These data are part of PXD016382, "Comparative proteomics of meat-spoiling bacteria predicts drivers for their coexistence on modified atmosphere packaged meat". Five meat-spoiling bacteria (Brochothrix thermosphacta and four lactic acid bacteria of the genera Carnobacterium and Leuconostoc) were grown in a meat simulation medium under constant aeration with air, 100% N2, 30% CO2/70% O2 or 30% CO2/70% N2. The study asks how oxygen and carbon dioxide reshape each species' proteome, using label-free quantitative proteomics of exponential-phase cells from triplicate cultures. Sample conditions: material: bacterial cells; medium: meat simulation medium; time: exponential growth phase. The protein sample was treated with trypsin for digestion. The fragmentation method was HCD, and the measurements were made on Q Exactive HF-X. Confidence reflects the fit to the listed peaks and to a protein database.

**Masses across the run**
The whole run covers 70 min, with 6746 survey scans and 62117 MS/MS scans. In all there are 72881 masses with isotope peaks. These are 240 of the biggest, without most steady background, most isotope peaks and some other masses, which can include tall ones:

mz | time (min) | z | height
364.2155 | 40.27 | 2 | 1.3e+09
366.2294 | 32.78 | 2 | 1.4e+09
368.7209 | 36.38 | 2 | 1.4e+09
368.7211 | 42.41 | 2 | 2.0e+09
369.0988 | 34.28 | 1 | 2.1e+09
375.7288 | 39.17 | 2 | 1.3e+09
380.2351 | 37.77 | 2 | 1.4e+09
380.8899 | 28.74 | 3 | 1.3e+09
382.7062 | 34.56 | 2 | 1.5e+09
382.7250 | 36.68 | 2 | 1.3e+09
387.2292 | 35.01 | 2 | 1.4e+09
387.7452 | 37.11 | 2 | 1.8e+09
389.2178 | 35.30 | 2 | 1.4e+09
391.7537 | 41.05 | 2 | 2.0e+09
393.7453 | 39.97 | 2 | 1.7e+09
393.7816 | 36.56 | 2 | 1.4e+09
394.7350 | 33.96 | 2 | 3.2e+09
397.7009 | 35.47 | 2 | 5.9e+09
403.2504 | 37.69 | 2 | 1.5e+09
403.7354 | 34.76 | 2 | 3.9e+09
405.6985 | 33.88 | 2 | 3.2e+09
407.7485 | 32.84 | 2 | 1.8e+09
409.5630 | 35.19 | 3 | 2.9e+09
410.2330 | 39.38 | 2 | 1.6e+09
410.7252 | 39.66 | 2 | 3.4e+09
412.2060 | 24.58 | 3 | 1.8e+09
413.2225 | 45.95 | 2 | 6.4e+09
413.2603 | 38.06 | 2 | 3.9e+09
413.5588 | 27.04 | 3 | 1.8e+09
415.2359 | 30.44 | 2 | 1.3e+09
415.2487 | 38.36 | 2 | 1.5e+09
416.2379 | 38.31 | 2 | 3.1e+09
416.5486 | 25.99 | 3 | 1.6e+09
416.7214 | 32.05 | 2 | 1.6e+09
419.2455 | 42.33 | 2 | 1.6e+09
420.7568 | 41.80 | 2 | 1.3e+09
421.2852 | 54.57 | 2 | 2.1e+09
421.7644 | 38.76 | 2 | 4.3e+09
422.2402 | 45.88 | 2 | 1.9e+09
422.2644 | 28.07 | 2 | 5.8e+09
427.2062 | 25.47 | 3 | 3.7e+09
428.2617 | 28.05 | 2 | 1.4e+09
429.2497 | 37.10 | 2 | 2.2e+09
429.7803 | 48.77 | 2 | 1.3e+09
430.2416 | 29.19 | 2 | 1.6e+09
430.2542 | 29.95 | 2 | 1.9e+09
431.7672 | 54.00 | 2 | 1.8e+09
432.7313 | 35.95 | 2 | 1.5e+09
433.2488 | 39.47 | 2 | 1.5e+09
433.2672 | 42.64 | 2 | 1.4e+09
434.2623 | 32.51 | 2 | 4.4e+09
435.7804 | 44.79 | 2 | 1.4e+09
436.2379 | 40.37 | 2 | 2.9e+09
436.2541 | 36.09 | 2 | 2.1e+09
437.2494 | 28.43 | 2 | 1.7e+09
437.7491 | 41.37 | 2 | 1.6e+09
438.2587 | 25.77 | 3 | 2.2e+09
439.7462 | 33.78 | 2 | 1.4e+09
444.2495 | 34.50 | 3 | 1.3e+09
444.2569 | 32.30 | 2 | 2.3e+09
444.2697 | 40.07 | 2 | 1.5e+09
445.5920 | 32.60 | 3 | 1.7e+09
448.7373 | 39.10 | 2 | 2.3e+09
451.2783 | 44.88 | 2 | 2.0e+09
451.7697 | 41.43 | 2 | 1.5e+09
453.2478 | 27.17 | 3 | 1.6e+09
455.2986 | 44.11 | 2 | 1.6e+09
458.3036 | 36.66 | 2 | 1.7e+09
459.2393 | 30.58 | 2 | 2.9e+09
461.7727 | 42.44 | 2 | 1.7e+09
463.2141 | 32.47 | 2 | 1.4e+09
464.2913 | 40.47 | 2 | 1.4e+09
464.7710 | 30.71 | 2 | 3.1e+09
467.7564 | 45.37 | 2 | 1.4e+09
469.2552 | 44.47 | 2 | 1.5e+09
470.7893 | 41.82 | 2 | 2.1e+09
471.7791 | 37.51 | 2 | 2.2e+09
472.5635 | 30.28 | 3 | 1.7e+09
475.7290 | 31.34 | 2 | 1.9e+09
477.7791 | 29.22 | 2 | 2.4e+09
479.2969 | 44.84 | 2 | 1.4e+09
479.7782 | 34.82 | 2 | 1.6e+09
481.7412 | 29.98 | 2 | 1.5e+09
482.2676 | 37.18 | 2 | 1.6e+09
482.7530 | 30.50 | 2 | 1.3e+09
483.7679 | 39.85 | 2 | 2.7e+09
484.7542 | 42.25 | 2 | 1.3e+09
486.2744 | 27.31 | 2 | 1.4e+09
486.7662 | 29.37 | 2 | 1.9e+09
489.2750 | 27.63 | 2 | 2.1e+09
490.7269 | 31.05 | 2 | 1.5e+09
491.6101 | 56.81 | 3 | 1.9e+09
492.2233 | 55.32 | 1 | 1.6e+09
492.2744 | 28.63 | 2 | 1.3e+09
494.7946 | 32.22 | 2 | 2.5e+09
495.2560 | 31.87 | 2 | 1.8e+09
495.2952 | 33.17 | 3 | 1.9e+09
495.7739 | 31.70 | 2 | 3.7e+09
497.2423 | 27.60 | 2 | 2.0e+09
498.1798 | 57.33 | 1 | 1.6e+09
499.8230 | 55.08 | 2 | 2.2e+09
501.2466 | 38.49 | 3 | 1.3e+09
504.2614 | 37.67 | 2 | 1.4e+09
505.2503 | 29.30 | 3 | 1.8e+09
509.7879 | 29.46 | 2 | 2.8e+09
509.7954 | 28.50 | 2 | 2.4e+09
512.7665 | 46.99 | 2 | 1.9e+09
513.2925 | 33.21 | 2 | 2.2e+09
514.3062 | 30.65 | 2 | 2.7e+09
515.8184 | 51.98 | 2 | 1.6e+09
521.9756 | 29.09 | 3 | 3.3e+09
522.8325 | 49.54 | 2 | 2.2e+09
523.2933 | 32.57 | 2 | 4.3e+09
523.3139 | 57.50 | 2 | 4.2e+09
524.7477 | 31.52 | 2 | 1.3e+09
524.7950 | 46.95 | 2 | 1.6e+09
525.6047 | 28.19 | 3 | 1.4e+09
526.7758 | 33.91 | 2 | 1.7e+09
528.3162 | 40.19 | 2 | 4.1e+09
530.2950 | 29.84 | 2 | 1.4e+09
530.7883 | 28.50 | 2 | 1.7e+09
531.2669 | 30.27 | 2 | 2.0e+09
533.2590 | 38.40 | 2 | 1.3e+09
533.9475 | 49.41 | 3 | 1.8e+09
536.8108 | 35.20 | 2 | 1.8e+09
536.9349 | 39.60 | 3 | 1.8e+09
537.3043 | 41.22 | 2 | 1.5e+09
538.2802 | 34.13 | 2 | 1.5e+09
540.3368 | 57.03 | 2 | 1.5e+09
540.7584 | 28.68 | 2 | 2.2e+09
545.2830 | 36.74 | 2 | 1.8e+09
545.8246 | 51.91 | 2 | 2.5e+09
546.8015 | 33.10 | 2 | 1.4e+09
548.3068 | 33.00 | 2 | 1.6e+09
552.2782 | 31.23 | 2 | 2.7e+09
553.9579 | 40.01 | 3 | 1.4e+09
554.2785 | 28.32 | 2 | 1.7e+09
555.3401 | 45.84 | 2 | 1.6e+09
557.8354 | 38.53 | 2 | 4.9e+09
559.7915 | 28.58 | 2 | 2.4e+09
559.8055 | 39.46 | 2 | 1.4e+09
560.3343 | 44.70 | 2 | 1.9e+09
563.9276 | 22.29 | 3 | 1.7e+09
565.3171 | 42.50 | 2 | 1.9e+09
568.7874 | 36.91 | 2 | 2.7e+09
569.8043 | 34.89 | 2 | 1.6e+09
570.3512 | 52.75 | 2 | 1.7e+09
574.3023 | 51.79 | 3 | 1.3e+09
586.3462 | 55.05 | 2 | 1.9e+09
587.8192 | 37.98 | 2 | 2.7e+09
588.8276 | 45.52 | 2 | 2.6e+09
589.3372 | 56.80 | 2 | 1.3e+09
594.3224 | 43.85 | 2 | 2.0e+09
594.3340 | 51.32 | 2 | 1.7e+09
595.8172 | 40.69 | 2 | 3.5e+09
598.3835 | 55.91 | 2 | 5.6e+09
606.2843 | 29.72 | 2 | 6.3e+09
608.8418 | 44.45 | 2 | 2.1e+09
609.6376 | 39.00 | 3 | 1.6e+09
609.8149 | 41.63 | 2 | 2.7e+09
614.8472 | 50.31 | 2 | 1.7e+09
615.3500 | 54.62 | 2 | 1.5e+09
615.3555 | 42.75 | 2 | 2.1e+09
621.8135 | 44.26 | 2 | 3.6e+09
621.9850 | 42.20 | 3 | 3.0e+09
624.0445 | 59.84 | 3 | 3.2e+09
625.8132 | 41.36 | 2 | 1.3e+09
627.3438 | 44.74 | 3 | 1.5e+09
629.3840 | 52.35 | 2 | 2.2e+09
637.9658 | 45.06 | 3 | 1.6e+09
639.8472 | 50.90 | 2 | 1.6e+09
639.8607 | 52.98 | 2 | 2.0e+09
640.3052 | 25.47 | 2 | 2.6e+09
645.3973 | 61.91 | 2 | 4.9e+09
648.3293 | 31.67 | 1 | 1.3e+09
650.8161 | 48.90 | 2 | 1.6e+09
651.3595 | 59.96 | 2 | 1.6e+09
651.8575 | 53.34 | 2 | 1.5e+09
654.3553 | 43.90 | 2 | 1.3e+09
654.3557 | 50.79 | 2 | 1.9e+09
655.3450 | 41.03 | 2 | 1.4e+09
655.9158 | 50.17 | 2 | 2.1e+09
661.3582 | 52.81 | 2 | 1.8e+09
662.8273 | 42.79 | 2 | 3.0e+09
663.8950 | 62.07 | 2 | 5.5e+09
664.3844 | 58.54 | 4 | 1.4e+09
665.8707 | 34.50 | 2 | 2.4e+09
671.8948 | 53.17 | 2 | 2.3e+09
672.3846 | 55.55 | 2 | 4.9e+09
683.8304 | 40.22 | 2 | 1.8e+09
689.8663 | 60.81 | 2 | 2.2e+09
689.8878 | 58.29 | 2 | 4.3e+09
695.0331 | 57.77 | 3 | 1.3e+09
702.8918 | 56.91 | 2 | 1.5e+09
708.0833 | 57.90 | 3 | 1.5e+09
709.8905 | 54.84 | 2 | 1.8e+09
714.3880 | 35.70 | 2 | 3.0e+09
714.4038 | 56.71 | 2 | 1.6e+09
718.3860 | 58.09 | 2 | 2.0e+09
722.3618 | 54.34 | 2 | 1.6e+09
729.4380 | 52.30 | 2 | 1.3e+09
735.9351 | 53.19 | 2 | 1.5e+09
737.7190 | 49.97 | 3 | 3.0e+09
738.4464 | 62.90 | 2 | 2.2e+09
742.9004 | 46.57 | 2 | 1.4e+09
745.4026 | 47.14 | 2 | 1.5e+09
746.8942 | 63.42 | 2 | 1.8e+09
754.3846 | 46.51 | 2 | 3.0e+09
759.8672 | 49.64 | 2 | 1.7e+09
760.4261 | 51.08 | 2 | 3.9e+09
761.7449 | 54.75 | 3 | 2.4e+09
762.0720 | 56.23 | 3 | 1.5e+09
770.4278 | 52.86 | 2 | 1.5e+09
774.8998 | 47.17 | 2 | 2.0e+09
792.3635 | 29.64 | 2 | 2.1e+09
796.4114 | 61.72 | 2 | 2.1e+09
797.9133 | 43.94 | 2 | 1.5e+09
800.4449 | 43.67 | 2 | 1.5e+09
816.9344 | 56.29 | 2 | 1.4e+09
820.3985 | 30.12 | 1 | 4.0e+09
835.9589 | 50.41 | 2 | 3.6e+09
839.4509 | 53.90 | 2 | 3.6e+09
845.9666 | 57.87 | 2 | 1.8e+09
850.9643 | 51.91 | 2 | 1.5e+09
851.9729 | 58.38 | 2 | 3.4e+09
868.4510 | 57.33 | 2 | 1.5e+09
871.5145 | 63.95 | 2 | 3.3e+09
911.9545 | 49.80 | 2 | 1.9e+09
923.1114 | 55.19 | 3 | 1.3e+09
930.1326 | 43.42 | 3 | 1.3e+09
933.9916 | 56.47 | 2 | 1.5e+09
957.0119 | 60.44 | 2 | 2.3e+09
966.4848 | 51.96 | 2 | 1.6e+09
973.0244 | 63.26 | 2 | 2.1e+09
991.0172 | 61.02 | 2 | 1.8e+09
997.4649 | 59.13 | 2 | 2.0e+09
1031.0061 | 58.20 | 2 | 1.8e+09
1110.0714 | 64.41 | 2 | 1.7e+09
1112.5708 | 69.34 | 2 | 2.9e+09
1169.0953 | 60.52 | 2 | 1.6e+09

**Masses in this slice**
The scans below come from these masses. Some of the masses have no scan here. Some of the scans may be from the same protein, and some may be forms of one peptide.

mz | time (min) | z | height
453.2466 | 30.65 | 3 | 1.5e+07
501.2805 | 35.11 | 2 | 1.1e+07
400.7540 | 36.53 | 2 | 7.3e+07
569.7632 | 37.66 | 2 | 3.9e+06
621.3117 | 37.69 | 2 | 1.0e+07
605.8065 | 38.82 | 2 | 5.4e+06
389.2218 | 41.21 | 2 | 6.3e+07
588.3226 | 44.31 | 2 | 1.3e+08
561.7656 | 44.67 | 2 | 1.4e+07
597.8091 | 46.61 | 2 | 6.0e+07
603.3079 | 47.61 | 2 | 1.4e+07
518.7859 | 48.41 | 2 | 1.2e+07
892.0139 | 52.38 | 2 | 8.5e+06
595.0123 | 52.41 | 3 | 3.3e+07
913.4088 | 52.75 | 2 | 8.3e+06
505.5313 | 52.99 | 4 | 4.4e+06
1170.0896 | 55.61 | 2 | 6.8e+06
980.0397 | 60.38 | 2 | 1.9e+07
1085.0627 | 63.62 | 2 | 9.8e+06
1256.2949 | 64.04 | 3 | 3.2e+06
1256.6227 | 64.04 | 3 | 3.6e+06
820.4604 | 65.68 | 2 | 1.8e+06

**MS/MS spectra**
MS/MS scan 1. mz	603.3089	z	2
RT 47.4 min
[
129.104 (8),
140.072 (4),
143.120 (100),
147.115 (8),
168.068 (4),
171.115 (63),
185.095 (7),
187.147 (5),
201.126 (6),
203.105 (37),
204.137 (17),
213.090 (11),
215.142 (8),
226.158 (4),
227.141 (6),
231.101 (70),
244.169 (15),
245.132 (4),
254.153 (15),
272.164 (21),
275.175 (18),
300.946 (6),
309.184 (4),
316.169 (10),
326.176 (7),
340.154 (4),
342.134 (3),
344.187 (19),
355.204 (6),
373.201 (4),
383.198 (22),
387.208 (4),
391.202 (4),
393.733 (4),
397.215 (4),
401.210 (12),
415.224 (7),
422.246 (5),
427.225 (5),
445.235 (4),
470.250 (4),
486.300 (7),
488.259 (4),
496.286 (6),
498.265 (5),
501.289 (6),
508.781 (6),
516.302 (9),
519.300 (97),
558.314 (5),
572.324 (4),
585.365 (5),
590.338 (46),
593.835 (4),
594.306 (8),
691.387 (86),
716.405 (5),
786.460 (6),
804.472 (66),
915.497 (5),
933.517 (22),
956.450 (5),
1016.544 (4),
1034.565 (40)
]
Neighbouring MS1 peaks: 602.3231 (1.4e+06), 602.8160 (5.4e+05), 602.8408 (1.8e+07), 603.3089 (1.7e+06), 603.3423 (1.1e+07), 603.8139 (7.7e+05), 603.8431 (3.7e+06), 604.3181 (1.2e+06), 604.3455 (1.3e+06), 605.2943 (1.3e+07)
Peptide matches: {"QTEMMVELPK": 0.75, "something else": 0.25}
Labelled peaks: 147.115 is y1, 244.169 is y2, 486.300 is y4, 585.365 is y5, 716.405 is y6, 129.104 is y1-H2O, 226.158 is y2-H2O, 227.141 is y2-NH3, 415.224 is y7-H2O²⁺, 213.090 is b2-NH3, 342.134 is b3-NH3, 594.306 is precursor-H2O²⁺
Probable co-eluting peptide: AVTELTAPFAGK (2+, m/z 602.84): 171.115 is b2, 204.137 is y2, 272.164 is b3, 275.175 is y3, 401.210 is b4, 422.246 is y4, 519.300 is y5, 590.338 is y6, 691.387 is y7, 804.472 is y8, 933.517 is y9, 1034.565 is y10

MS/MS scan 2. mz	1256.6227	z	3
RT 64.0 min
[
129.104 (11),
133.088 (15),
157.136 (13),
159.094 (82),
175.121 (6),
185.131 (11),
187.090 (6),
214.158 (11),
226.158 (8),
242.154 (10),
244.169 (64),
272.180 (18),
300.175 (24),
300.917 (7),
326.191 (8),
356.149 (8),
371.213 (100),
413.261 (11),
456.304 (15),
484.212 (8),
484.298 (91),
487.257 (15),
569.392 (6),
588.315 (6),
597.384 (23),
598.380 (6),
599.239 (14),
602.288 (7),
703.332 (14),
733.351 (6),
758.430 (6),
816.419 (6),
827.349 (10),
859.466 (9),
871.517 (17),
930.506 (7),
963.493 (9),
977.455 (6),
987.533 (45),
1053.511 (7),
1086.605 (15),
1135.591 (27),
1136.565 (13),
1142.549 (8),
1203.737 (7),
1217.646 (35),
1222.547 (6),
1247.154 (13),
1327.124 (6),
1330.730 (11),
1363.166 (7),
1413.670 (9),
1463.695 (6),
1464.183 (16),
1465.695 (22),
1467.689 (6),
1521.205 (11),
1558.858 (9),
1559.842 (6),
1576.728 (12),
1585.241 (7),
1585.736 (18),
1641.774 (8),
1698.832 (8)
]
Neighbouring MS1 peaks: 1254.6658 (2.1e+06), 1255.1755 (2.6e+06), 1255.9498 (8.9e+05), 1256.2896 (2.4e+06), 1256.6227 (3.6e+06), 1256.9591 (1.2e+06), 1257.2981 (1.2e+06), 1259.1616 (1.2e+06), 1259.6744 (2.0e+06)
Peptide matches: {"AIWLIQDTTAEQ(deam)LSELKEC(cam)APEFEFITDQDPK picked at isotope +1": 0.55, "AIWLIQ(deam)DTTAEQLSELKEC(cam)APEFEFITDQDPK picked at isotope +1": 0.25, "AIWLIQDTTAEQLSELKEC(cam)APEFEFITDQDPK picked at isotope +2": 0.10}
Either deamidation, or the instrument picked a heavier isotope.
Labelled peaks for the first candidate: 244.169 is y2, 487.257 is y4, 602.288 is y5, 703.332 is y6, 816.419 is y7, 963.493 is y8, 1465.695 is y12, 733.351 is y12²⁺, 977.455 is y16²⁺, 1363.166 is y23²⁺, 1413.670 is y24²⁺, 1464.183 is y25²⁺, 1585.736 is y27²⁺, 1698.832 is y29²⁺, 185.131 is b2, 371.213 is b3, 484.298 is b4, 597.384 is b5, 129.104 is y1-H2O, 226.158 is y2-H2O, 1576.728 is y27-H2O²⁺, 1467.689 is b25-NH3²⁺, 157.136 is a2, 456.304 is a4, 569.392 is a5, 214.158 is internal IQ-CO, 242.154 is internal IQ, 272.180 is internal IW-CO, 300.175 is internal IW, 413.261 is internal IWL, 159.094 is immonium W

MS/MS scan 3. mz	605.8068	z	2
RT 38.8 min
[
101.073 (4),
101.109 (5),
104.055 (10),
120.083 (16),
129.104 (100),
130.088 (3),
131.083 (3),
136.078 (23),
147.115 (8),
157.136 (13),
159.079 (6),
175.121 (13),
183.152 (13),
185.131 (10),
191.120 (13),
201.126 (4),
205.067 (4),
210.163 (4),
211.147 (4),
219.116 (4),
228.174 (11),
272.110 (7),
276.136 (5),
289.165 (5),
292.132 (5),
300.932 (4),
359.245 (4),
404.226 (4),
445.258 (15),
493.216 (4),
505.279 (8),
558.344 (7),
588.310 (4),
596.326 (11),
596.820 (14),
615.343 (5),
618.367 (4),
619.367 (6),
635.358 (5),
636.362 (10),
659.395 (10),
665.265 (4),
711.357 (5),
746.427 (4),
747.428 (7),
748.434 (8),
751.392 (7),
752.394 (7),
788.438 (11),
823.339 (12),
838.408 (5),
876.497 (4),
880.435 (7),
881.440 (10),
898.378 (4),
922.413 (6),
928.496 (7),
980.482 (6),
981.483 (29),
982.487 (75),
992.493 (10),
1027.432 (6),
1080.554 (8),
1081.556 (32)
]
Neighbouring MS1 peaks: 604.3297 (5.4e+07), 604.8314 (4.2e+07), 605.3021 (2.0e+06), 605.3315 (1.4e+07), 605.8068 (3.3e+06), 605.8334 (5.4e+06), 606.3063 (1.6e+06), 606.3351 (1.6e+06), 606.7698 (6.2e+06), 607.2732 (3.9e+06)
Peptide matches: {"AFGM(ox)ETIGVNR": 0.99}
Labelled peaks: 175.121 is y1, 289.165 is y2, 445.258 is y4, 558.344 is y5, 659.395 is y6, 788.438 is y7, 992.493 is y9, 219.116 is b2, 276.136 is b3, 928.496 is y9-CH4SO, 191.120 is a2, 104.055 is immonium M, 120.083 is immonium F

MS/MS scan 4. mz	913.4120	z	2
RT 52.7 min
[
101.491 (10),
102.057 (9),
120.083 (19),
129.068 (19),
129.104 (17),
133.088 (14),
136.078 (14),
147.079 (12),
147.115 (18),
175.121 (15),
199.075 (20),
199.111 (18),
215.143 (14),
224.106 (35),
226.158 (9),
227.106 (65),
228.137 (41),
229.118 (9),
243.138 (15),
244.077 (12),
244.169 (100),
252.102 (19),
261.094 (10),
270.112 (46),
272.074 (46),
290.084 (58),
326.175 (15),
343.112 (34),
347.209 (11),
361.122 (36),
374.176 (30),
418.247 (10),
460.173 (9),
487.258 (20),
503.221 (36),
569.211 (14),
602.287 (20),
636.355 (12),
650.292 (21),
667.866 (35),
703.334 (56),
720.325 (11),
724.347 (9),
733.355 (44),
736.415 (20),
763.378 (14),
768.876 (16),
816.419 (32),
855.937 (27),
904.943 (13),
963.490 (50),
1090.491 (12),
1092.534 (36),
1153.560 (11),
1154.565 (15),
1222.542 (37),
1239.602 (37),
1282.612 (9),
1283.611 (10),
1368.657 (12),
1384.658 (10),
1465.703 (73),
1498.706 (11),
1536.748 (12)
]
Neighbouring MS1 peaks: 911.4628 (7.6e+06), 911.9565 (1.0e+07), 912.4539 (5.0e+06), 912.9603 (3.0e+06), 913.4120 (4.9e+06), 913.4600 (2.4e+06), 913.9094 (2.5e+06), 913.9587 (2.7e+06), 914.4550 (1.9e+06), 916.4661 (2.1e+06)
Peptide matches: {"EC(cam)APEFEFITDQDPK": 0.99}
Labelled peaks: 147.115 is y1, 244.169 is y2, 487.258 is y4, 602.287 is y5, 703.334 is y6, 816.419 is y7, 963.490 is y8, 1092.534 is y9, 1239.602 is y10, 1368.657 is y11, 1465.703 is y12, 733.355 is y12²⁺, 1536.748 is y13, 768.876 is y13²⁺, 290.084 is b2, 361.122 is b3, 129.104 is y1-H2O, 226.158 is y2-H2O, 724.347 is y12-H2O²⁺, 272.074 is b2-H2O, 343.112 is b3-H2O, 569.211 is b5-H2O, 102.057 is a1, 199.111 is internal PE-CO, 215.143 is internal IT, 227.106 is internal PE, 374.176 is internal PEF, 460.173 is internal TDQD, 503.221 is internal PEFE, 650.292 is internal PEFEF, 763.378 is internal PEFEFI, 120.083 is immonium F

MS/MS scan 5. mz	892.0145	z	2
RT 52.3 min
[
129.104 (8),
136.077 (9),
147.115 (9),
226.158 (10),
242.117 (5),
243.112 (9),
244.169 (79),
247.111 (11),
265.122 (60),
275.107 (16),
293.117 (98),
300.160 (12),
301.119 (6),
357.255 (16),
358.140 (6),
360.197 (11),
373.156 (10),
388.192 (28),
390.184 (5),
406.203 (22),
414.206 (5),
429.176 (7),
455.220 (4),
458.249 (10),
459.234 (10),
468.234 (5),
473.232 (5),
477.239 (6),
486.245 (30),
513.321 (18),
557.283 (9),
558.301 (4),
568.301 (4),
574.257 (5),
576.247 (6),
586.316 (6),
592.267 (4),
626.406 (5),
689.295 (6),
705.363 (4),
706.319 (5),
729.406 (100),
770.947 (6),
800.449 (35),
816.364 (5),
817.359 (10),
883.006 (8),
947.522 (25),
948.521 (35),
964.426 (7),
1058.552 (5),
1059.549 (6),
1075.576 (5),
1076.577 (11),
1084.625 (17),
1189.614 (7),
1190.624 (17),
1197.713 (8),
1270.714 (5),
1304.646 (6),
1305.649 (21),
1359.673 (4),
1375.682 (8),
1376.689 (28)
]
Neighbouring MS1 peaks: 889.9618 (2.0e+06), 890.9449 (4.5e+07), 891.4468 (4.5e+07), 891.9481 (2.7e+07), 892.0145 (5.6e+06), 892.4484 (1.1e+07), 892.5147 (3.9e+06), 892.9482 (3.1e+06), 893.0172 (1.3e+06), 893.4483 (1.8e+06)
Peptide matches: {"ELTELISENKLPQLR": 0.90}
Labelled peaks: 513.321 is y4, 626.406 is y5, 1084.625 is y9, 1197.713 is y10, 770.947 is y13²⁺, 473.232 is b4, 586.316 is b5, 1270.714 is b11, 455.220 is b4-H2O, 568.301 is b5-H2O, 883.006 is precursor-H2O²⁺
Probable co-eluting peptide: EYIADNQFAPGSMLPK (2+, m/z 890.94): 147.115 is y1, 244.169 is y2, 293.117 is b2, 357.255 is y3, 406.203 is b3, 477.239 is b4, 592.267 is b5, 729.406 is y7, 800.449 is y8, 1075.576 is y10, 1189.614 is y11, 1304.646 is y12, 1375.682 is y13

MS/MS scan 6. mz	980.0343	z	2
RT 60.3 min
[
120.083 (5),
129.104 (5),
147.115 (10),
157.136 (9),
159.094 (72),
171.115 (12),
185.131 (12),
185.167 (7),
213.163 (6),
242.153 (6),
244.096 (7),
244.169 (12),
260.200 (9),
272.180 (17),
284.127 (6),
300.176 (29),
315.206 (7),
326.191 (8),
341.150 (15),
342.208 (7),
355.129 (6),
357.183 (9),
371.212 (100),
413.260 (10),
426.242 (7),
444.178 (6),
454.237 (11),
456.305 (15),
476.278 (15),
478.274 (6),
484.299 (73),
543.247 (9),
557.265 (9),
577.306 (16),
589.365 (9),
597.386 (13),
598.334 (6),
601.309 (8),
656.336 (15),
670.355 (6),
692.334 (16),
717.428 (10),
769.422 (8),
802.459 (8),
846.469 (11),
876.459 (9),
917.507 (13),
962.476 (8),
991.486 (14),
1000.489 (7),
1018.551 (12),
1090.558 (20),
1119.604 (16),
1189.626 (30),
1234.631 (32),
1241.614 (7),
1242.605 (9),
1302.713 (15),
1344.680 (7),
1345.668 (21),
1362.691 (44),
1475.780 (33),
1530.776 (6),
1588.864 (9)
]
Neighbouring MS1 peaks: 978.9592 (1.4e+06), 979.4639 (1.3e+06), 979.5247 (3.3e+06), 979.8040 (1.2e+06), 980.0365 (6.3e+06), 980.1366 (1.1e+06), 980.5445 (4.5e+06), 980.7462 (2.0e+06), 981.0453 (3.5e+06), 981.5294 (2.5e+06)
Peptide matches: {"AIWLIQDTTAEQLSELK": 0.90}
Labelled peaks: 147.115 is y1, 260.200 is y2, 476.278 is y4, 589.365 is y5, 717.428 is y6, 846.469 is y7, 917.507 is y8, 1018.551 is y9, 1119.604 is y10, 1234.631 is y11, 1362.691 is y12, 1475.780 is y13, 1588.864 is y14, 185.131 is b2, 371.212 is b3, 484.299 is b4, 597.386 is b5, 129.104 is y1-H2O, 1344.680 is y12-H2O, 1345.668 is y12-NH3, 157.136 is a2, 456.305 is a4, 242.153 is internal IQ, 244.096 is internal QD, 272.180 is internal IW-CO, 300.176 is internal IW, 357.183 is internal IQD, 413.260 is internal IWL, 159.094 is immonium W

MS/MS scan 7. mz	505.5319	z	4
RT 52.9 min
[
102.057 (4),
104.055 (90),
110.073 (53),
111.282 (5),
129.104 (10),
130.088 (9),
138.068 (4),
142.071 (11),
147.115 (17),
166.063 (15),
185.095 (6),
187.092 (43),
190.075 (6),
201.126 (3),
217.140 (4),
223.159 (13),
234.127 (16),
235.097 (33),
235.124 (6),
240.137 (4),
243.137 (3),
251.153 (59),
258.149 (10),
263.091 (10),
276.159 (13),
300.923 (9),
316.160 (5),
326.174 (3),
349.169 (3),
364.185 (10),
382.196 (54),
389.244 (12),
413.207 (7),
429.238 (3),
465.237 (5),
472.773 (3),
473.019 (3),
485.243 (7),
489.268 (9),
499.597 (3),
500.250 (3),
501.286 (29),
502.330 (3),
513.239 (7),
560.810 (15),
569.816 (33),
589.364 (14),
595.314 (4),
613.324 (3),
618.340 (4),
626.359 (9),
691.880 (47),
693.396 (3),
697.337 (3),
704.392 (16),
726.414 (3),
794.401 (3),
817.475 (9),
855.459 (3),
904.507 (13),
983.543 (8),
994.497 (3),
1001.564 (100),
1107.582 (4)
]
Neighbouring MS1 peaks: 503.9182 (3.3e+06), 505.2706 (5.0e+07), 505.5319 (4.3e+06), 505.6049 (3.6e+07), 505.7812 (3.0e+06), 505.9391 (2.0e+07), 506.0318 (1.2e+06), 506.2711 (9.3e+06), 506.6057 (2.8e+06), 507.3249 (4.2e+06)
Peptide matches: unknown

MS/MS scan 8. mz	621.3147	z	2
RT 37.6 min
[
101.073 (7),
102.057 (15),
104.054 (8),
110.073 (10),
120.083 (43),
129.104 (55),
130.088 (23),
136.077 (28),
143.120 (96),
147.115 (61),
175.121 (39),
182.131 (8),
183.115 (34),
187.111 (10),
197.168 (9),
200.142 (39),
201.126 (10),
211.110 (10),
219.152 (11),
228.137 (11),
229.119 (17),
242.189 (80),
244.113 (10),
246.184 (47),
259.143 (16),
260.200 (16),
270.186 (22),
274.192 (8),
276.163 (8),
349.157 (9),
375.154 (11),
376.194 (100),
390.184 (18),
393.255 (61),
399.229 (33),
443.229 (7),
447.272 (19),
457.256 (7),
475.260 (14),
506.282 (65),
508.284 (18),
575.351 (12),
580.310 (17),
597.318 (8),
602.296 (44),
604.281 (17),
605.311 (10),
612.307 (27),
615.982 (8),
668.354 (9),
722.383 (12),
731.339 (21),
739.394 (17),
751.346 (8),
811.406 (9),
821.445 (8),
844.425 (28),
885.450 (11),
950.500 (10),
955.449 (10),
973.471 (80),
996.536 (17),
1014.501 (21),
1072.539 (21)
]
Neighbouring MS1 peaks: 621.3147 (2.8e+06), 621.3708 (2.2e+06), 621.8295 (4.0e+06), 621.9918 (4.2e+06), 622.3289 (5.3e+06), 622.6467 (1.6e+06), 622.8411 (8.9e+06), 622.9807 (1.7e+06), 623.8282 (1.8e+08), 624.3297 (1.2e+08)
Peptide matches: {"QVEYM(ox)DTVIK": 0.99}
Labelled peaks: 147.115 is y1, 260.200 is y2, 575.351 is y5, 722.383 is y6, 885.450 is y7, 443.229 is y7²⁺, 1014.501 is y8, 228.137 is b2, 129.104 is y1-H2O, 130.088 is y1-NH3, 242.189 is y2-H2O, 821.445 is y7-CH4SO, 950.500 is y8-CH4SO, 211.110 is b2-NH3, 101.073 is a1, 200.142 is a2, 612.307 is precursor-H2O²⁺, 102.057 is immonium E, 104.054 is immonium M, 136.077 is immonium Y
Probable co-eluting peptide: QPDVTNNVSAVAAHGEVR (3+, m/z 621.99): 175.121 is y1, 274.192 is y2, 597.318 is y5, 668.354 is y6, 739.394 is y7, 996.536 is y10

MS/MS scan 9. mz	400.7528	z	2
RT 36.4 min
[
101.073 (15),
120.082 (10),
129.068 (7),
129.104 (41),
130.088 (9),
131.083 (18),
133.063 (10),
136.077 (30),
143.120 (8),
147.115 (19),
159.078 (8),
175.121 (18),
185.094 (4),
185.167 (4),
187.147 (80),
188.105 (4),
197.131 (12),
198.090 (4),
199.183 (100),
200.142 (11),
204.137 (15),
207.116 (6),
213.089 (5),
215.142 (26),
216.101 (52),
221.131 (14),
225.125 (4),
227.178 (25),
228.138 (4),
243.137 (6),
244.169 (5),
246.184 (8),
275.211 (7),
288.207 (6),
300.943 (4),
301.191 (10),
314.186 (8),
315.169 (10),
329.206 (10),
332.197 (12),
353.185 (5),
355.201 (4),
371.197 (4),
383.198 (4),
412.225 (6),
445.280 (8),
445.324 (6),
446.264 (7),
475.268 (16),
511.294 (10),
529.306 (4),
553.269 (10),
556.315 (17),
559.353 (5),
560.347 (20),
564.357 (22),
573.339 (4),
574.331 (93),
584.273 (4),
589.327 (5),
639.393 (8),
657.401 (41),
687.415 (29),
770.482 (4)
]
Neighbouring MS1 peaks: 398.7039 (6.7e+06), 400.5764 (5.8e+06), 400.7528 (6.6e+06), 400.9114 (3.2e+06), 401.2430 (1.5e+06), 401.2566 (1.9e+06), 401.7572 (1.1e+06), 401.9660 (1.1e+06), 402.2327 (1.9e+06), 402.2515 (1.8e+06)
Peptide matches: {"LIELQGK": 0.99}
Labelled peaks: 147.115 is y1, 204.137 is y2, 332.197 is y3, 445.280 is y4, 574.331 is y5, 687.415 is y6, 227.178 is b2, 129.104 is y1-H2O, 130.088 is y1-NH3, 314.186 is y3-H2O, 315.169 is y3-NH3, 556.315 is y5-H2O, 199.183 is a2, 353.185 is internal ELQ-H2O, 371.197 is internal ELQ, 101.073 is immonium Q

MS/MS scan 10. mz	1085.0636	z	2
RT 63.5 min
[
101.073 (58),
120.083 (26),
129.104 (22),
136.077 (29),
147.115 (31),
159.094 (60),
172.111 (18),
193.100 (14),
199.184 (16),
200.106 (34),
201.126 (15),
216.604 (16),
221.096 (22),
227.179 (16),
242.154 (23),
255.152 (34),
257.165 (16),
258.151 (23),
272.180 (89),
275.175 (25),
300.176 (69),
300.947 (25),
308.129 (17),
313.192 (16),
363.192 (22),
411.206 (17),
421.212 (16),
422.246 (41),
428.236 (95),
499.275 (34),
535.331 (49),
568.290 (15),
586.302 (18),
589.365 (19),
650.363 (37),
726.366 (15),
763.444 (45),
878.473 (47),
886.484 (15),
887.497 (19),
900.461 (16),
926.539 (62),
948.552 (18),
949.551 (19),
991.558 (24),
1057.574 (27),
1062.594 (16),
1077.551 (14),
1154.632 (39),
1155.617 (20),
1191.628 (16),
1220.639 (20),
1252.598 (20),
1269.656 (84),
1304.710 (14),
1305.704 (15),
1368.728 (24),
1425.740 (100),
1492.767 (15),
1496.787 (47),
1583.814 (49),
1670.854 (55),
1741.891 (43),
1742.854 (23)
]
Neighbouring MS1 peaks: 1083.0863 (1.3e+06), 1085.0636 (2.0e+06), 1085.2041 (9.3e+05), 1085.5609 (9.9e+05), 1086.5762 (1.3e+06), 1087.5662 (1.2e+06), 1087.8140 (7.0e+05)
Peptide matches: {"WLQASSAGVDYLDLDLFQK": 0.65, "WIQASSAGVDYLDLDLFQK": 0.30}
The I/L forms fit the peaks equally well.
Labelled peaks for the first candidate: 147.115 is y1, 275.175 is y2, 422.246 is y3, 535.331 is y4, 650.363 is y5, 763.444 is y6, 878.473 is y7, 991.558 is y8, 1154.632 is y9, 1269.656 is y10, 1368.728 is y11, 1425.740 is y12, 1496.787 is y13, 1583.814 is y14, 1670.854 is y15, 1741.891 is y16, 300.176 is b2, 428.236 is b3, 499.275 is b4, 586.302 is b5, 900.461 is b9, 129.104 is y1-H2O, 257.165 is y2-H2O, 258.151 is y2-NH3, 411.206 is b3-NH3, 568.290 is b5-H2O, 726.366 is b7-H2O, 272.180 is a2, 172.111 is internal QA-CO, 200.106 is internal QA, 242.154 is internal LQ, 313.192 is internal LQA, 101.073 is immonium Q, 120.083 is immonium F, 136.077 is immonium Y, 159.094 is immonium W

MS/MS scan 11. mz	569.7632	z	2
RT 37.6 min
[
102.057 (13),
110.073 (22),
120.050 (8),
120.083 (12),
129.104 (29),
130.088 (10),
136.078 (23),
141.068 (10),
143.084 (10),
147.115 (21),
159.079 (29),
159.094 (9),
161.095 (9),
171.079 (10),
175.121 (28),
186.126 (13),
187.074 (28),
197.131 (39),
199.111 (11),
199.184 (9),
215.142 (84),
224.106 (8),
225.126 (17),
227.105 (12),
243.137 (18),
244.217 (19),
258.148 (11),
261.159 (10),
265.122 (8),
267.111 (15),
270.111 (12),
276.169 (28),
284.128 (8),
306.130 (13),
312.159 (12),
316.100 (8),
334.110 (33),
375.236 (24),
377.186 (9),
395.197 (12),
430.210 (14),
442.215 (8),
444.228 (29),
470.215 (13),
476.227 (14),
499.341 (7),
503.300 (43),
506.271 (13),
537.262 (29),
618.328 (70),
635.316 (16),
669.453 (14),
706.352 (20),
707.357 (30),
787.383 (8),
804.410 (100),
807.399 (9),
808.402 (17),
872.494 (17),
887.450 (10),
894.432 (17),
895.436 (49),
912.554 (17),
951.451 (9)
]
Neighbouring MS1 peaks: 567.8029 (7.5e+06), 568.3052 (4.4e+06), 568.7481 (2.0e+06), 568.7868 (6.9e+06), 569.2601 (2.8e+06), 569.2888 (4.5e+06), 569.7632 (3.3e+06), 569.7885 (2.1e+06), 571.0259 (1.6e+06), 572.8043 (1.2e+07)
Peptide matches: {"DAM(ox)WDQVTR picked at isotope +1": 0.99}
Labelled peaks: 175.121 is y1, 276.169 is y2, 375.236 is y3, 503.300 is y4, 618.328 is y5, 804.410 is y6, 951.451 is y7, 476.227 is y7²⁺, 187.074 is b2, 334.110 is b3, 787.383 is y6-NH3, 887.450 is y7-CH4SO, 444.228 is y7-CH4SO²⁺, 270.111 is b3-CH4SO, 316.100 is b3-H2O, 159.079 is a2, 537.262 is precursor-CH4SO²⁺, 159.094 is immonium W

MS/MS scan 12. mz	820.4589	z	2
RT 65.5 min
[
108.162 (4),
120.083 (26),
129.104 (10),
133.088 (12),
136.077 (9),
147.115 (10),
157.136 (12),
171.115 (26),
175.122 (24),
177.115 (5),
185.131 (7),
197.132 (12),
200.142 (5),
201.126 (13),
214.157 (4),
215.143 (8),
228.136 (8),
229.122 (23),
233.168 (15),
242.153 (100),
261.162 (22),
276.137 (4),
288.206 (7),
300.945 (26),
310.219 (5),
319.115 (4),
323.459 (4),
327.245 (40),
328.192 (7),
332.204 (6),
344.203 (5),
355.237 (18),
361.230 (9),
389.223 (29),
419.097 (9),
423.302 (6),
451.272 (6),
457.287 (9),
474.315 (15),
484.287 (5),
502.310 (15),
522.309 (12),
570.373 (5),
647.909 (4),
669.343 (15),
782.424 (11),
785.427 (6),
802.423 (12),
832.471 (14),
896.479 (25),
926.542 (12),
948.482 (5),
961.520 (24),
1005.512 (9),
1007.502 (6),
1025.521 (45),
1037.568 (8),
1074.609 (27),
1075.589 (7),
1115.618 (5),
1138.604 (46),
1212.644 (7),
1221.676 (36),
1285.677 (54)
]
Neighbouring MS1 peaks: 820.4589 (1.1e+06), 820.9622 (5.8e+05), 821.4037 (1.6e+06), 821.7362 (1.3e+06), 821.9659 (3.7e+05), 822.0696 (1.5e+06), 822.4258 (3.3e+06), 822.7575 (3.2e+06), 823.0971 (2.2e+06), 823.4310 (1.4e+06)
Peptide matches: {"LGAIFLENLM(ox)AYIR": 0.99}
Labelled peaks: 175.122 is y1, 288.206 is y2, 451.272 is y3, 522.309 is y4, 669.343 is y5, 782.424 is y6, 896.479 is y7, 1025.521 is y8, 1138.604 is y9, 1285.677 is y10, 171.115 is b2, 242.153 is b3, 355.237 is b4, 502.310 is b5, 961.520 is y8-CH4SO, 1007.502 is y8-H2O, 1074.609 is y9-CH4SO, 1221.676 is y10-CH4SO, 214.157 is a3, 327.245 is a4, 474.315 is a5, 157.136 is internal AI-CO, 185.131 is internal AI, 200.142 is internal NL-CO, 228.136 is internal NL, 233.168 is internal IF-CO, 261.162 is internal IF, 332.204 is internal AIF, 389.223 is internal GAIF, 120.083 is immonium F, 136.077 is immonium Y

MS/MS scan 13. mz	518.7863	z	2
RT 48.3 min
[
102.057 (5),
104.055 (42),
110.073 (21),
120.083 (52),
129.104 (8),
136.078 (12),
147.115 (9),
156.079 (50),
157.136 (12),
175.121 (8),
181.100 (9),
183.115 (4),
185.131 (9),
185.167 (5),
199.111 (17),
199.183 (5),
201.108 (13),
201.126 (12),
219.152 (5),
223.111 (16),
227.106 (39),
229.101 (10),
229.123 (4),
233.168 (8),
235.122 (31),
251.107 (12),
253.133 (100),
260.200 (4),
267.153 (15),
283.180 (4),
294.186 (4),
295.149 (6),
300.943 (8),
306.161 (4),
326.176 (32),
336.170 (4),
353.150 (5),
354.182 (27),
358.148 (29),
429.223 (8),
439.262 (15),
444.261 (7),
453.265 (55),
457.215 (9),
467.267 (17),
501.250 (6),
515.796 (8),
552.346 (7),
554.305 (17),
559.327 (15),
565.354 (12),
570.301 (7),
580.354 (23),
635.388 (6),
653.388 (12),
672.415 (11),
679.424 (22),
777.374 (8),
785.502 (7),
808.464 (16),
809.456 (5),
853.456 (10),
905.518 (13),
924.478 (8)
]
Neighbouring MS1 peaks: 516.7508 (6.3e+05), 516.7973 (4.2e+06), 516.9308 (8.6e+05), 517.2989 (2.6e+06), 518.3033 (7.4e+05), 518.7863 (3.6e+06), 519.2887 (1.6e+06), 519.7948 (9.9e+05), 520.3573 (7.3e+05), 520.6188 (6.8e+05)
Peptide matches: {"MPEVLITPH": 0.99}
Labelled peaks: 156.079 is y1, 253.133 is y2, 354.182 is y3, 467.267 is y4, 580.354 is y5, 679.424 is y6, 808.464 is y7, 905.518 is y8, 453.265 is y8²⁺, 229.101 is b2, 358.148 is b3, 457.215 is b4, 570.301 is b5, 235.122 is y2-H2O, 336.170 is y3-H2O, 444.261 is y8-H2O²⁺, 201.108 is a2, 429.223 is a4, 181.100 is internal TP-H2O, 199.111 is internal TP, 201.126 is internal EV-CO, 227.106 is internal PE, 229.123 is internal EV, 326.176 is internal PEV, 439.262 is internal PEVL, 552.346 is internal PEVLI, 102.057 is immonium E, 104.055 is immonium M, 110.073 is immonium H

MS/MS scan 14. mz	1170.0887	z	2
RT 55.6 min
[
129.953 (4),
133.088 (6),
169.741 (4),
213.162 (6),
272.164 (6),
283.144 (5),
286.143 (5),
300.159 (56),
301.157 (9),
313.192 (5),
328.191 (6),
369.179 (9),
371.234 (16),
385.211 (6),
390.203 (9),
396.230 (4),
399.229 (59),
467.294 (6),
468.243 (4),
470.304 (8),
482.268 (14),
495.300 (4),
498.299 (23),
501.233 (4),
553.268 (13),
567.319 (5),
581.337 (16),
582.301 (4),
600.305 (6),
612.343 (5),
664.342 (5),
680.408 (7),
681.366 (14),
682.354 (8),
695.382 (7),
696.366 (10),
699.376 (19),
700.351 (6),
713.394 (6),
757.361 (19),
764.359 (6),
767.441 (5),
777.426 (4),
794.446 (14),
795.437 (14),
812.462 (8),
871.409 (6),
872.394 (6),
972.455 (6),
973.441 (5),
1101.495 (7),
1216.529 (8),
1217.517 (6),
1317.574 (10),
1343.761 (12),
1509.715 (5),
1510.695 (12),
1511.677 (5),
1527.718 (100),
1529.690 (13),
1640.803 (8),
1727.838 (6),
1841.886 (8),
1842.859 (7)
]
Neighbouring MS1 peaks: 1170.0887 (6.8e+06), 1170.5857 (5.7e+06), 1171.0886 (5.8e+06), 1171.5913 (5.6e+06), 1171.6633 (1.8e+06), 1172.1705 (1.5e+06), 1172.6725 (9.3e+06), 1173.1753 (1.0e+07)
Peptide matches: {"ADIVVNSLPLTDETNGFYNEK": 0.99}
Labelled peaks: 390.203 is y3, 553.268 is y4, 757.361 is y6, 871.409 is y7, 972.455 is y8, 1101.495 is y9, 1216.529 is y10, 1317.574 is y11, 1527.718 is y13, 764.359 is y13²⁺, 1640.803 is y14, 1727.838 is y15, 1841.886 is y16, 300.159 is b3, 399.229 is b4, 498.299 is b5, 612.343 is b6, 699.376 is b7, 812.462 is b8, 1509.715 is y13-H2O, 1510.695 is y13-NH3, 681.366 is b7-H2O, 682.354 is b7-NH3, 794.446 is b8-H2O, 795.437 is b8-NH3, 272.164 is a3, 371.234 is a4, 470.304 is a5, 213.162 is internal IV, 283.144 is internal VNS-H2O, 301.157 is internal VNS, 313.192 is internal VVN, 328.191 is internal DIV

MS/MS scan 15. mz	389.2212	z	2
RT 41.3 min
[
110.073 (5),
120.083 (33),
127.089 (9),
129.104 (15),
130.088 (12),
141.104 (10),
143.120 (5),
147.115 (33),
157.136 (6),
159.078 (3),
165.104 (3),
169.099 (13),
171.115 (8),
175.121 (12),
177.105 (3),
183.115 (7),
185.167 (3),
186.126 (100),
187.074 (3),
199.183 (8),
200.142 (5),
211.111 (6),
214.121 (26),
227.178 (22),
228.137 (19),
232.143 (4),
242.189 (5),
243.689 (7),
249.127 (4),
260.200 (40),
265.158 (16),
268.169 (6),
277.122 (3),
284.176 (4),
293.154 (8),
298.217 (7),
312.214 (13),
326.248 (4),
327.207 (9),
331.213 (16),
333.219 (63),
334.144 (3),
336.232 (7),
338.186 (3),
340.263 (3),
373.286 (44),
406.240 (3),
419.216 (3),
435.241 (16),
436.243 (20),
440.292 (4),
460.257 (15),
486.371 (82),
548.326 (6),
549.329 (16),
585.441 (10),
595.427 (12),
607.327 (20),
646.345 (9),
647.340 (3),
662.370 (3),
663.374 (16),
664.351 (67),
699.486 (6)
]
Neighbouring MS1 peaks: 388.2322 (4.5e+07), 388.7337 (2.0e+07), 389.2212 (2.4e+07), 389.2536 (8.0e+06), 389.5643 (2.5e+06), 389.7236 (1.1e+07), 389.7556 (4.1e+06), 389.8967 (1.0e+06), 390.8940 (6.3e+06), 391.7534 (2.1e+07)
Peptide matches: {"IGFEVGR": 0.99}
Labelled peaks: 175.121 is y1, 232.143 is y2, 331.213 is y3, 460.257 is y4, 607.327 is y5, 664.351 is y6, 171.115 is b2, 646.345 is y6-H2O, 143.120 is a2, 120.083 is immonium F

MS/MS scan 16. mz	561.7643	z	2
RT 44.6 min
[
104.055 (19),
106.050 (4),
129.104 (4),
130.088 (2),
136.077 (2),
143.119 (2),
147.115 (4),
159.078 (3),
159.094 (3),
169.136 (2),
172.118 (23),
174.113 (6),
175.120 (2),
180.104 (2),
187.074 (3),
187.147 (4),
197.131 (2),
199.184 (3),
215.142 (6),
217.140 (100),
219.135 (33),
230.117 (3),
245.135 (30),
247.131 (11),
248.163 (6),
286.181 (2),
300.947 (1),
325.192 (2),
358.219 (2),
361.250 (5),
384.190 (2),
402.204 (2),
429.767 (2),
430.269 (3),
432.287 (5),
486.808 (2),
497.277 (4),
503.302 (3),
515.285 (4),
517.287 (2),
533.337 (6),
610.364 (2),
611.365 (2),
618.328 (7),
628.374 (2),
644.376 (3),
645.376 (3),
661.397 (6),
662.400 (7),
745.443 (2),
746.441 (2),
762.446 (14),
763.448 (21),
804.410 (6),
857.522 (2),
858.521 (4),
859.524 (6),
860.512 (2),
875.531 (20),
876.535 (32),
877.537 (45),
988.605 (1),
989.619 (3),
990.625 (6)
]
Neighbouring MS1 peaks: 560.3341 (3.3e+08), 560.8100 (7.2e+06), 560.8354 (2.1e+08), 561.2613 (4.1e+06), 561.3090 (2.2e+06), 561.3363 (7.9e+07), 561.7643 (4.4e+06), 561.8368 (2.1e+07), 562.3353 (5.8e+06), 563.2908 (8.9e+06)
Peptide matches: {"DAMWDQVTR picked at isotope +1": 0.75, "something else": 0.25}
Labelled peaks: 175.120 is y1, 503.302 is y4, 618.328 is y5, 804.410 is y6, 187.074 is b2, 159.078 is a2, 104.055 is immonium M, 159.094 is immonium W

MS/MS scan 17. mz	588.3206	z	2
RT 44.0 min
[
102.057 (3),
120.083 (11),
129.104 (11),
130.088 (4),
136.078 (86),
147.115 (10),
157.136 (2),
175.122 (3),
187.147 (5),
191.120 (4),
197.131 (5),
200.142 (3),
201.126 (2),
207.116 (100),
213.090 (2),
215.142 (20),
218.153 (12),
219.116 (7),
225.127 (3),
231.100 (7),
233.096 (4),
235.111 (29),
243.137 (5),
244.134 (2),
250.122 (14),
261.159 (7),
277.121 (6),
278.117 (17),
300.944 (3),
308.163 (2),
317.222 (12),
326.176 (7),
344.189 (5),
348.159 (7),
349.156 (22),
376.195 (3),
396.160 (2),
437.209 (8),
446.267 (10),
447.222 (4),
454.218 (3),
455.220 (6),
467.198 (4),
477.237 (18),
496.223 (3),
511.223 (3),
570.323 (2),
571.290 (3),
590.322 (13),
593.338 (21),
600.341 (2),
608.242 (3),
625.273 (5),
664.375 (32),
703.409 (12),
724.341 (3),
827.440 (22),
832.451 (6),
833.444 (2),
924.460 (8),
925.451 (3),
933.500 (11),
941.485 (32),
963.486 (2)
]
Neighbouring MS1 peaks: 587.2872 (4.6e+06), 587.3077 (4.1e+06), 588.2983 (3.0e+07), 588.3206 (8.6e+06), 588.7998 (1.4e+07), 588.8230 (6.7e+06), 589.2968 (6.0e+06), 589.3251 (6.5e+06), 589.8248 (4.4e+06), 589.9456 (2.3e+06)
Peptide matches: {"ELTELISENK": 0.99}
Labelled peaks: 147.115 is y1, 261.159 is y2, 477.237 is y4, 590.322 is y5, 703.409 is y6, 832.451 is y7, 933.500 is y8, 243.137 is b2, 344.189 is b3, 129.104 is y1-H2O, 130.088 is y1-NH3, 244.134 is y2-NH3, 225.127 is b2-H2O, 326.176 is b3-H2O, 455.220 is b4-H2O, 102.057 is a1, 215.142 is a2
Probable co-eluting peptide: AYNYAFEVAK (2+, m/z 588.30): 218.153 is y2, 235.111 is b2, 317.222 is y3, 349.156 is b3, 446.267 is y4, 593.338 is y5, 664.375 is y6, 827.440 is y7, 941.485 is y8

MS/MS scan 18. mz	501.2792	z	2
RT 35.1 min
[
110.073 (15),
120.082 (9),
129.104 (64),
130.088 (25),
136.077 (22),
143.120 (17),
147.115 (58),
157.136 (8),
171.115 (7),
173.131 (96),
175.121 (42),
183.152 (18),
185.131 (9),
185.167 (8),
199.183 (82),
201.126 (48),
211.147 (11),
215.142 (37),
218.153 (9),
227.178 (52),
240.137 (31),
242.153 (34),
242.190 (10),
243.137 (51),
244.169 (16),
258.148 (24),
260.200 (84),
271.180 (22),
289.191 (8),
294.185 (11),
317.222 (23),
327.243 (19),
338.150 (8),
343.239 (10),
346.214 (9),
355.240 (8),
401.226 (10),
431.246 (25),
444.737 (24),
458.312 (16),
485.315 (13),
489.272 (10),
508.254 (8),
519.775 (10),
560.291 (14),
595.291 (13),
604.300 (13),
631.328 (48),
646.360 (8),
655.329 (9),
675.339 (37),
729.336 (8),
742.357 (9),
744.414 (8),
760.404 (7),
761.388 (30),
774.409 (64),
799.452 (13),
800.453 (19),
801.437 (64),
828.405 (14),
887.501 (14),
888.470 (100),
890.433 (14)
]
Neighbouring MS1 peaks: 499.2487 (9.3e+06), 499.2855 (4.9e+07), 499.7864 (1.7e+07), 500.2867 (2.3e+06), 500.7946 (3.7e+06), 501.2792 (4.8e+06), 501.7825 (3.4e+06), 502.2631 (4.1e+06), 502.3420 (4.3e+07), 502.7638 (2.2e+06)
Peptide matches: {"ISGIAEHFK": 0.99}
Labelled peaks: 147.115 is y1, 294.185 is y2, 431.246 is y3, 560.291 is y4, 631.328 is y5, 744.414 is y6, 801.437 is y7, 401.226 is y7²⁺, 888.470 is y8, 444.737 is y8²⁺, 201.126 is b2, 258.148 is b3, 129.104 is y1-H2O, 130.088 is y1-NH3, 240.137 is b3-H2O, 173.131 is a2, 242.153 is internal GIA, 338.150 is internal AEH, 110.073 is immonium H, 120.082 is immonium F

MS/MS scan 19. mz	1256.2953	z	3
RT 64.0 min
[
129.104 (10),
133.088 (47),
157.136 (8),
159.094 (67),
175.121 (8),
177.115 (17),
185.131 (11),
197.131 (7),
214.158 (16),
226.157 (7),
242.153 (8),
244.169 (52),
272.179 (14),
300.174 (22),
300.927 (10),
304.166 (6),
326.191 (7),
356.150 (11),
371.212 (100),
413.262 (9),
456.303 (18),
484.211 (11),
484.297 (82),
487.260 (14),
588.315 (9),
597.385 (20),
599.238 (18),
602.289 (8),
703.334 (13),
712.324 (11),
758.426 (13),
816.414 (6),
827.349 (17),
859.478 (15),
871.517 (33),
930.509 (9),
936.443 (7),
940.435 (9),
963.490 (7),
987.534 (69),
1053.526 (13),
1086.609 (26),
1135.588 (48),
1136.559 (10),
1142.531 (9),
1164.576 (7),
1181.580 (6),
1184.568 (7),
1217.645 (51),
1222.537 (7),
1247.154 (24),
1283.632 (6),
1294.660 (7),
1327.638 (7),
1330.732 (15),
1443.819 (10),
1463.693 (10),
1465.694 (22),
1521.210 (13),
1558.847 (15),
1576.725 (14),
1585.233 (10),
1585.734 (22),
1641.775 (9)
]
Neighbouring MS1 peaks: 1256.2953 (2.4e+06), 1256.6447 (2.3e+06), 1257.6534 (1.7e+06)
Peptide matches: {"AIWLIQDTTAEQLSELKEC(cam)APEFEFITDQDPK picked at isotope +1": 0.85, "something else": 0.15}
Labelled peaks: 244.169 is y2, 487.260 is y4, 602.289 is y5, 703.334 is y6, 816.414 is y7, 963.490 is y8, 1465.694 is y12, 1463.693 is y25²⁺, 1521.210 is y26²⁺, 1585.233 is y27²⁺, 1641.775 is y28²⁺, 185.131 is b2, 371.212 is b3, 484.297 is b4, 597.385 is b5, 129.104 is y1-H2O, 226.157 is y2-H2O, 1576.725 is y27-NH3²⁺, 157.136 is a2, 456.303 is a4, 413.262 is internal IWL, 159.094 is immonium W, 1585.734 is y27²⁺ 13C

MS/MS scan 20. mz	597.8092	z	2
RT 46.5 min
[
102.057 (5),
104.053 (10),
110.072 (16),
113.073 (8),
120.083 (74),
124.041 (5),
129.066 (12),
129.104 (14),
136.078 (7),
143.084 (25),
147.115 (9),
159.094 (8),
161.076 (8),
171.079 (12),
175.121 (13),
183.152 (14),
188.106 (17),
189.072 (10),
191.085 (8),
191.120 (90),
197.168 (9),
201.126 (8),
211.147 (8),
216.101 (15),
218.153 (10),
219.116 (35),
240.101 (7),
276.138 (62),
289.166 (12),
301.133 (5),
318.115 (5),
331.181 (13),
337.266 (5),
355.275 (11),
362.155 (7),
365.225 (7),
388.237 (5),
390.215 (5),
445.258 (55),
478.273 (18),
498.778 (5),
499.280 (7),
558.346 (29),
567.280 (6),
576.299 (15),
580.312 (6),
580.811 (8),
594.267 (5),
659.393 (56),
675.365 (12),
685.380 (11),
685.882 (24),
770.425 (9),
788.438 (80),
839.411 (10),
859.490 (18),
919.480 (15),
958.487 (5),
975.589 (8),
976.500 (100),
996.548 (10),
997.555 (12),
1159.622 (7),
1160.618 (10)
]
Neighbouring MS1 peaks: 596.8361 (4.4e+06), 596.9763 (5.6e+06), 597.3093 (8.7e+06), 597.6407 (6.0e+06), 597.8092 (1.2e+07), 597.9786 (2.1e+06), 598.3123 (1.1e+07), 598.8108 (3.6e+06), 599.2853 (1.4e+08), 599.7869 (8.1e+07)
Compared with scan 3, the neutral mass is about 16.00 Da lighter. Shared peaks include that scan's b2, b3, y1, y2, y4, y5, y6 and y7. Shifted by that mass: that scan's y9 to 976.500.
Peptide matches: {"AFGMETIGVNR": 0.99}
Labelled peaks: 175.121 is y1, 289.166 is y2, 388.237 is y3, 445.258 is y4, 558.346 is y5, 659.393 is y6, 788.438 is y7, 919.480 is y8, 976.500 is y9, 219.116 is b2, 276.138 is b3, 770.425 is y7-H2O, 958.487 is y9-H2O, 191.120 is a2, 161.076 is internal GM-CO, 189.072 is internal GM, 318.115 is internal GME, 102.057 is immonium E, 104.053 is immonium M, 120.083 is immonium F
Probable co-eluting peptide: NTGM(ox)PIYHALVWQSR (3+, m/z 596.97): 216.101 is b2, 390.215 is y3, 576.299 is y4, 675.365 is y5, 859.490 is y7, 996.548 is y8, 1159.622 is y9

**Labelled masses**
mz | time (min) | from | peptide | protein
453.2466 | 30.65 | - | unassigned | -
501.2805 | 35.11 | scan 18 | ISGIAEHFK | Hydroxyacid dehydrogenase (A0A7Z8G4I7)
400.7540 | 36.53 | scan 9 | LIELQGK | Hydroxyacid dehydrogenase (A0A7Z8G4I7)
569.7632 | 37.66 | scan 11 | DAM(ox)WDQVTR picked at isotope +1 | Hydroxyacid dehydrogenase (A0A7Z8G4I7)
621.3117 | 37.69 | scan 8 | QVEYM(ox)DTVIK | Hydroxyacid dehydrogenase (A0A7Z8G4I7)
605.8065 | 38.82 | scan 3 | AFGM(ox)ETIGVNR | Hydroxyacid dehydrogenase (A0A7Z8G4I7)
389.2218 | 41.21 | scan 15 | IGFEVGR | Hydroxyacid dehydrogenase (A0A7Z8G4I7)
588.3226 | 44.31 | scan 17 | ELTELISENK | Hydroxyacid dehydrogenase (A0A7Z8G4I7)
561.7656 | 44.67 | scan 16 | DAMWDQVTR picked at isotope +1 (uncertain) | Hydroxyacid dehydrogenase (A0A7Z8G4I7), if the peptide is right
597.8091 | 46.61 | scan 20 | AFGMETIGVNR | Hydroxyacid dehydrogenase (A0A7Z8G4I7)
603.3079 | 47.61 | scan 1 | QTEMMVELPK (uncertain) | Hydroxyacid dehydrogenase (A0A7Z8G4I7), if the peptide is right
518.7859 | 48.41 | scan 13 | MPEVLITPH | Hydroxyacid dehydrogenase (A0A7Z8G4I7)
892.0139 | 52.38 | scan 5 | ELTELISENKLPQLR | Hydroxyacid dehydrogenase (A0A7Z8G4I7)
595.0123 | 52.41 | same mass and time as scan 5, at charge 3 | ELTELISENKLPQLR | Hydroxyacid dehydrogenase (A0A7Z8G4I7)
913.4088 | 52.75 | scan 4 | EC(cam)APEFEFITDQDPK | Hydroxyacid dehydrogenase (A0A7Z8G4I7)
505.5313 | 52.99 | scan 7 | unassigned | -
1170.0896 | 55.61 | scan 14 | ADIVVNSLPLTDETNGFYNEK | Hydroxyacid dehydrogenase (A0A7Z8G4I7)
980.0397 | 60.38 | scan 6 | AIWLIQDTTAEQLSELK | Hydroxyacid dehydrogenase (A0A7Z8G4I7)
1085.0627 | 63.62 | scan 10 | WLQASSAGVDYLDLDLFQK (I or L uncertain) | Hydroxyacid dehydrogenase (A0A7Z8G4I7)
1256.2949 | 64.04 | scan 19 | AIWLIQDTTAEQLSELKEC(cam)APEFEFITDQDPK picked at isotope +1 | Hydroxyacid dehydrogenase (A0A7Z8G4I7)
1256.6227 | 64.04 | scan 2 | AIWLIQDTTAEQ(deam)LSELKEC(cam)APEFEFITDQDPK picked at isotope +1 (uncertain) | Hydroxyacid dehydrogenase (A0A7Z8G4I7)
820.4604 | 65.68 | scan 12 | LGAIFLENLM(ox)AYIR | Hydroxyacid dehydrogenase (A0A7Z8G4I7)

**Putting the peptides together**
- Scans 2, 3, 4, 5, 6, 8, 9, 10, 11, 12, 13, 14, 15, 17, 18, 19 and 20: 15 peptides of Hydroxyacid dehydrogenase (CKN69_07155, A0A7Z8G4I7). These scans cover residues 4-35, 50-83, 123-138, 148-154, 158-168, 172-181, 192-212, 268-285 and 288-301 of its 316 residues. Scans 1 and 16 may belong here too.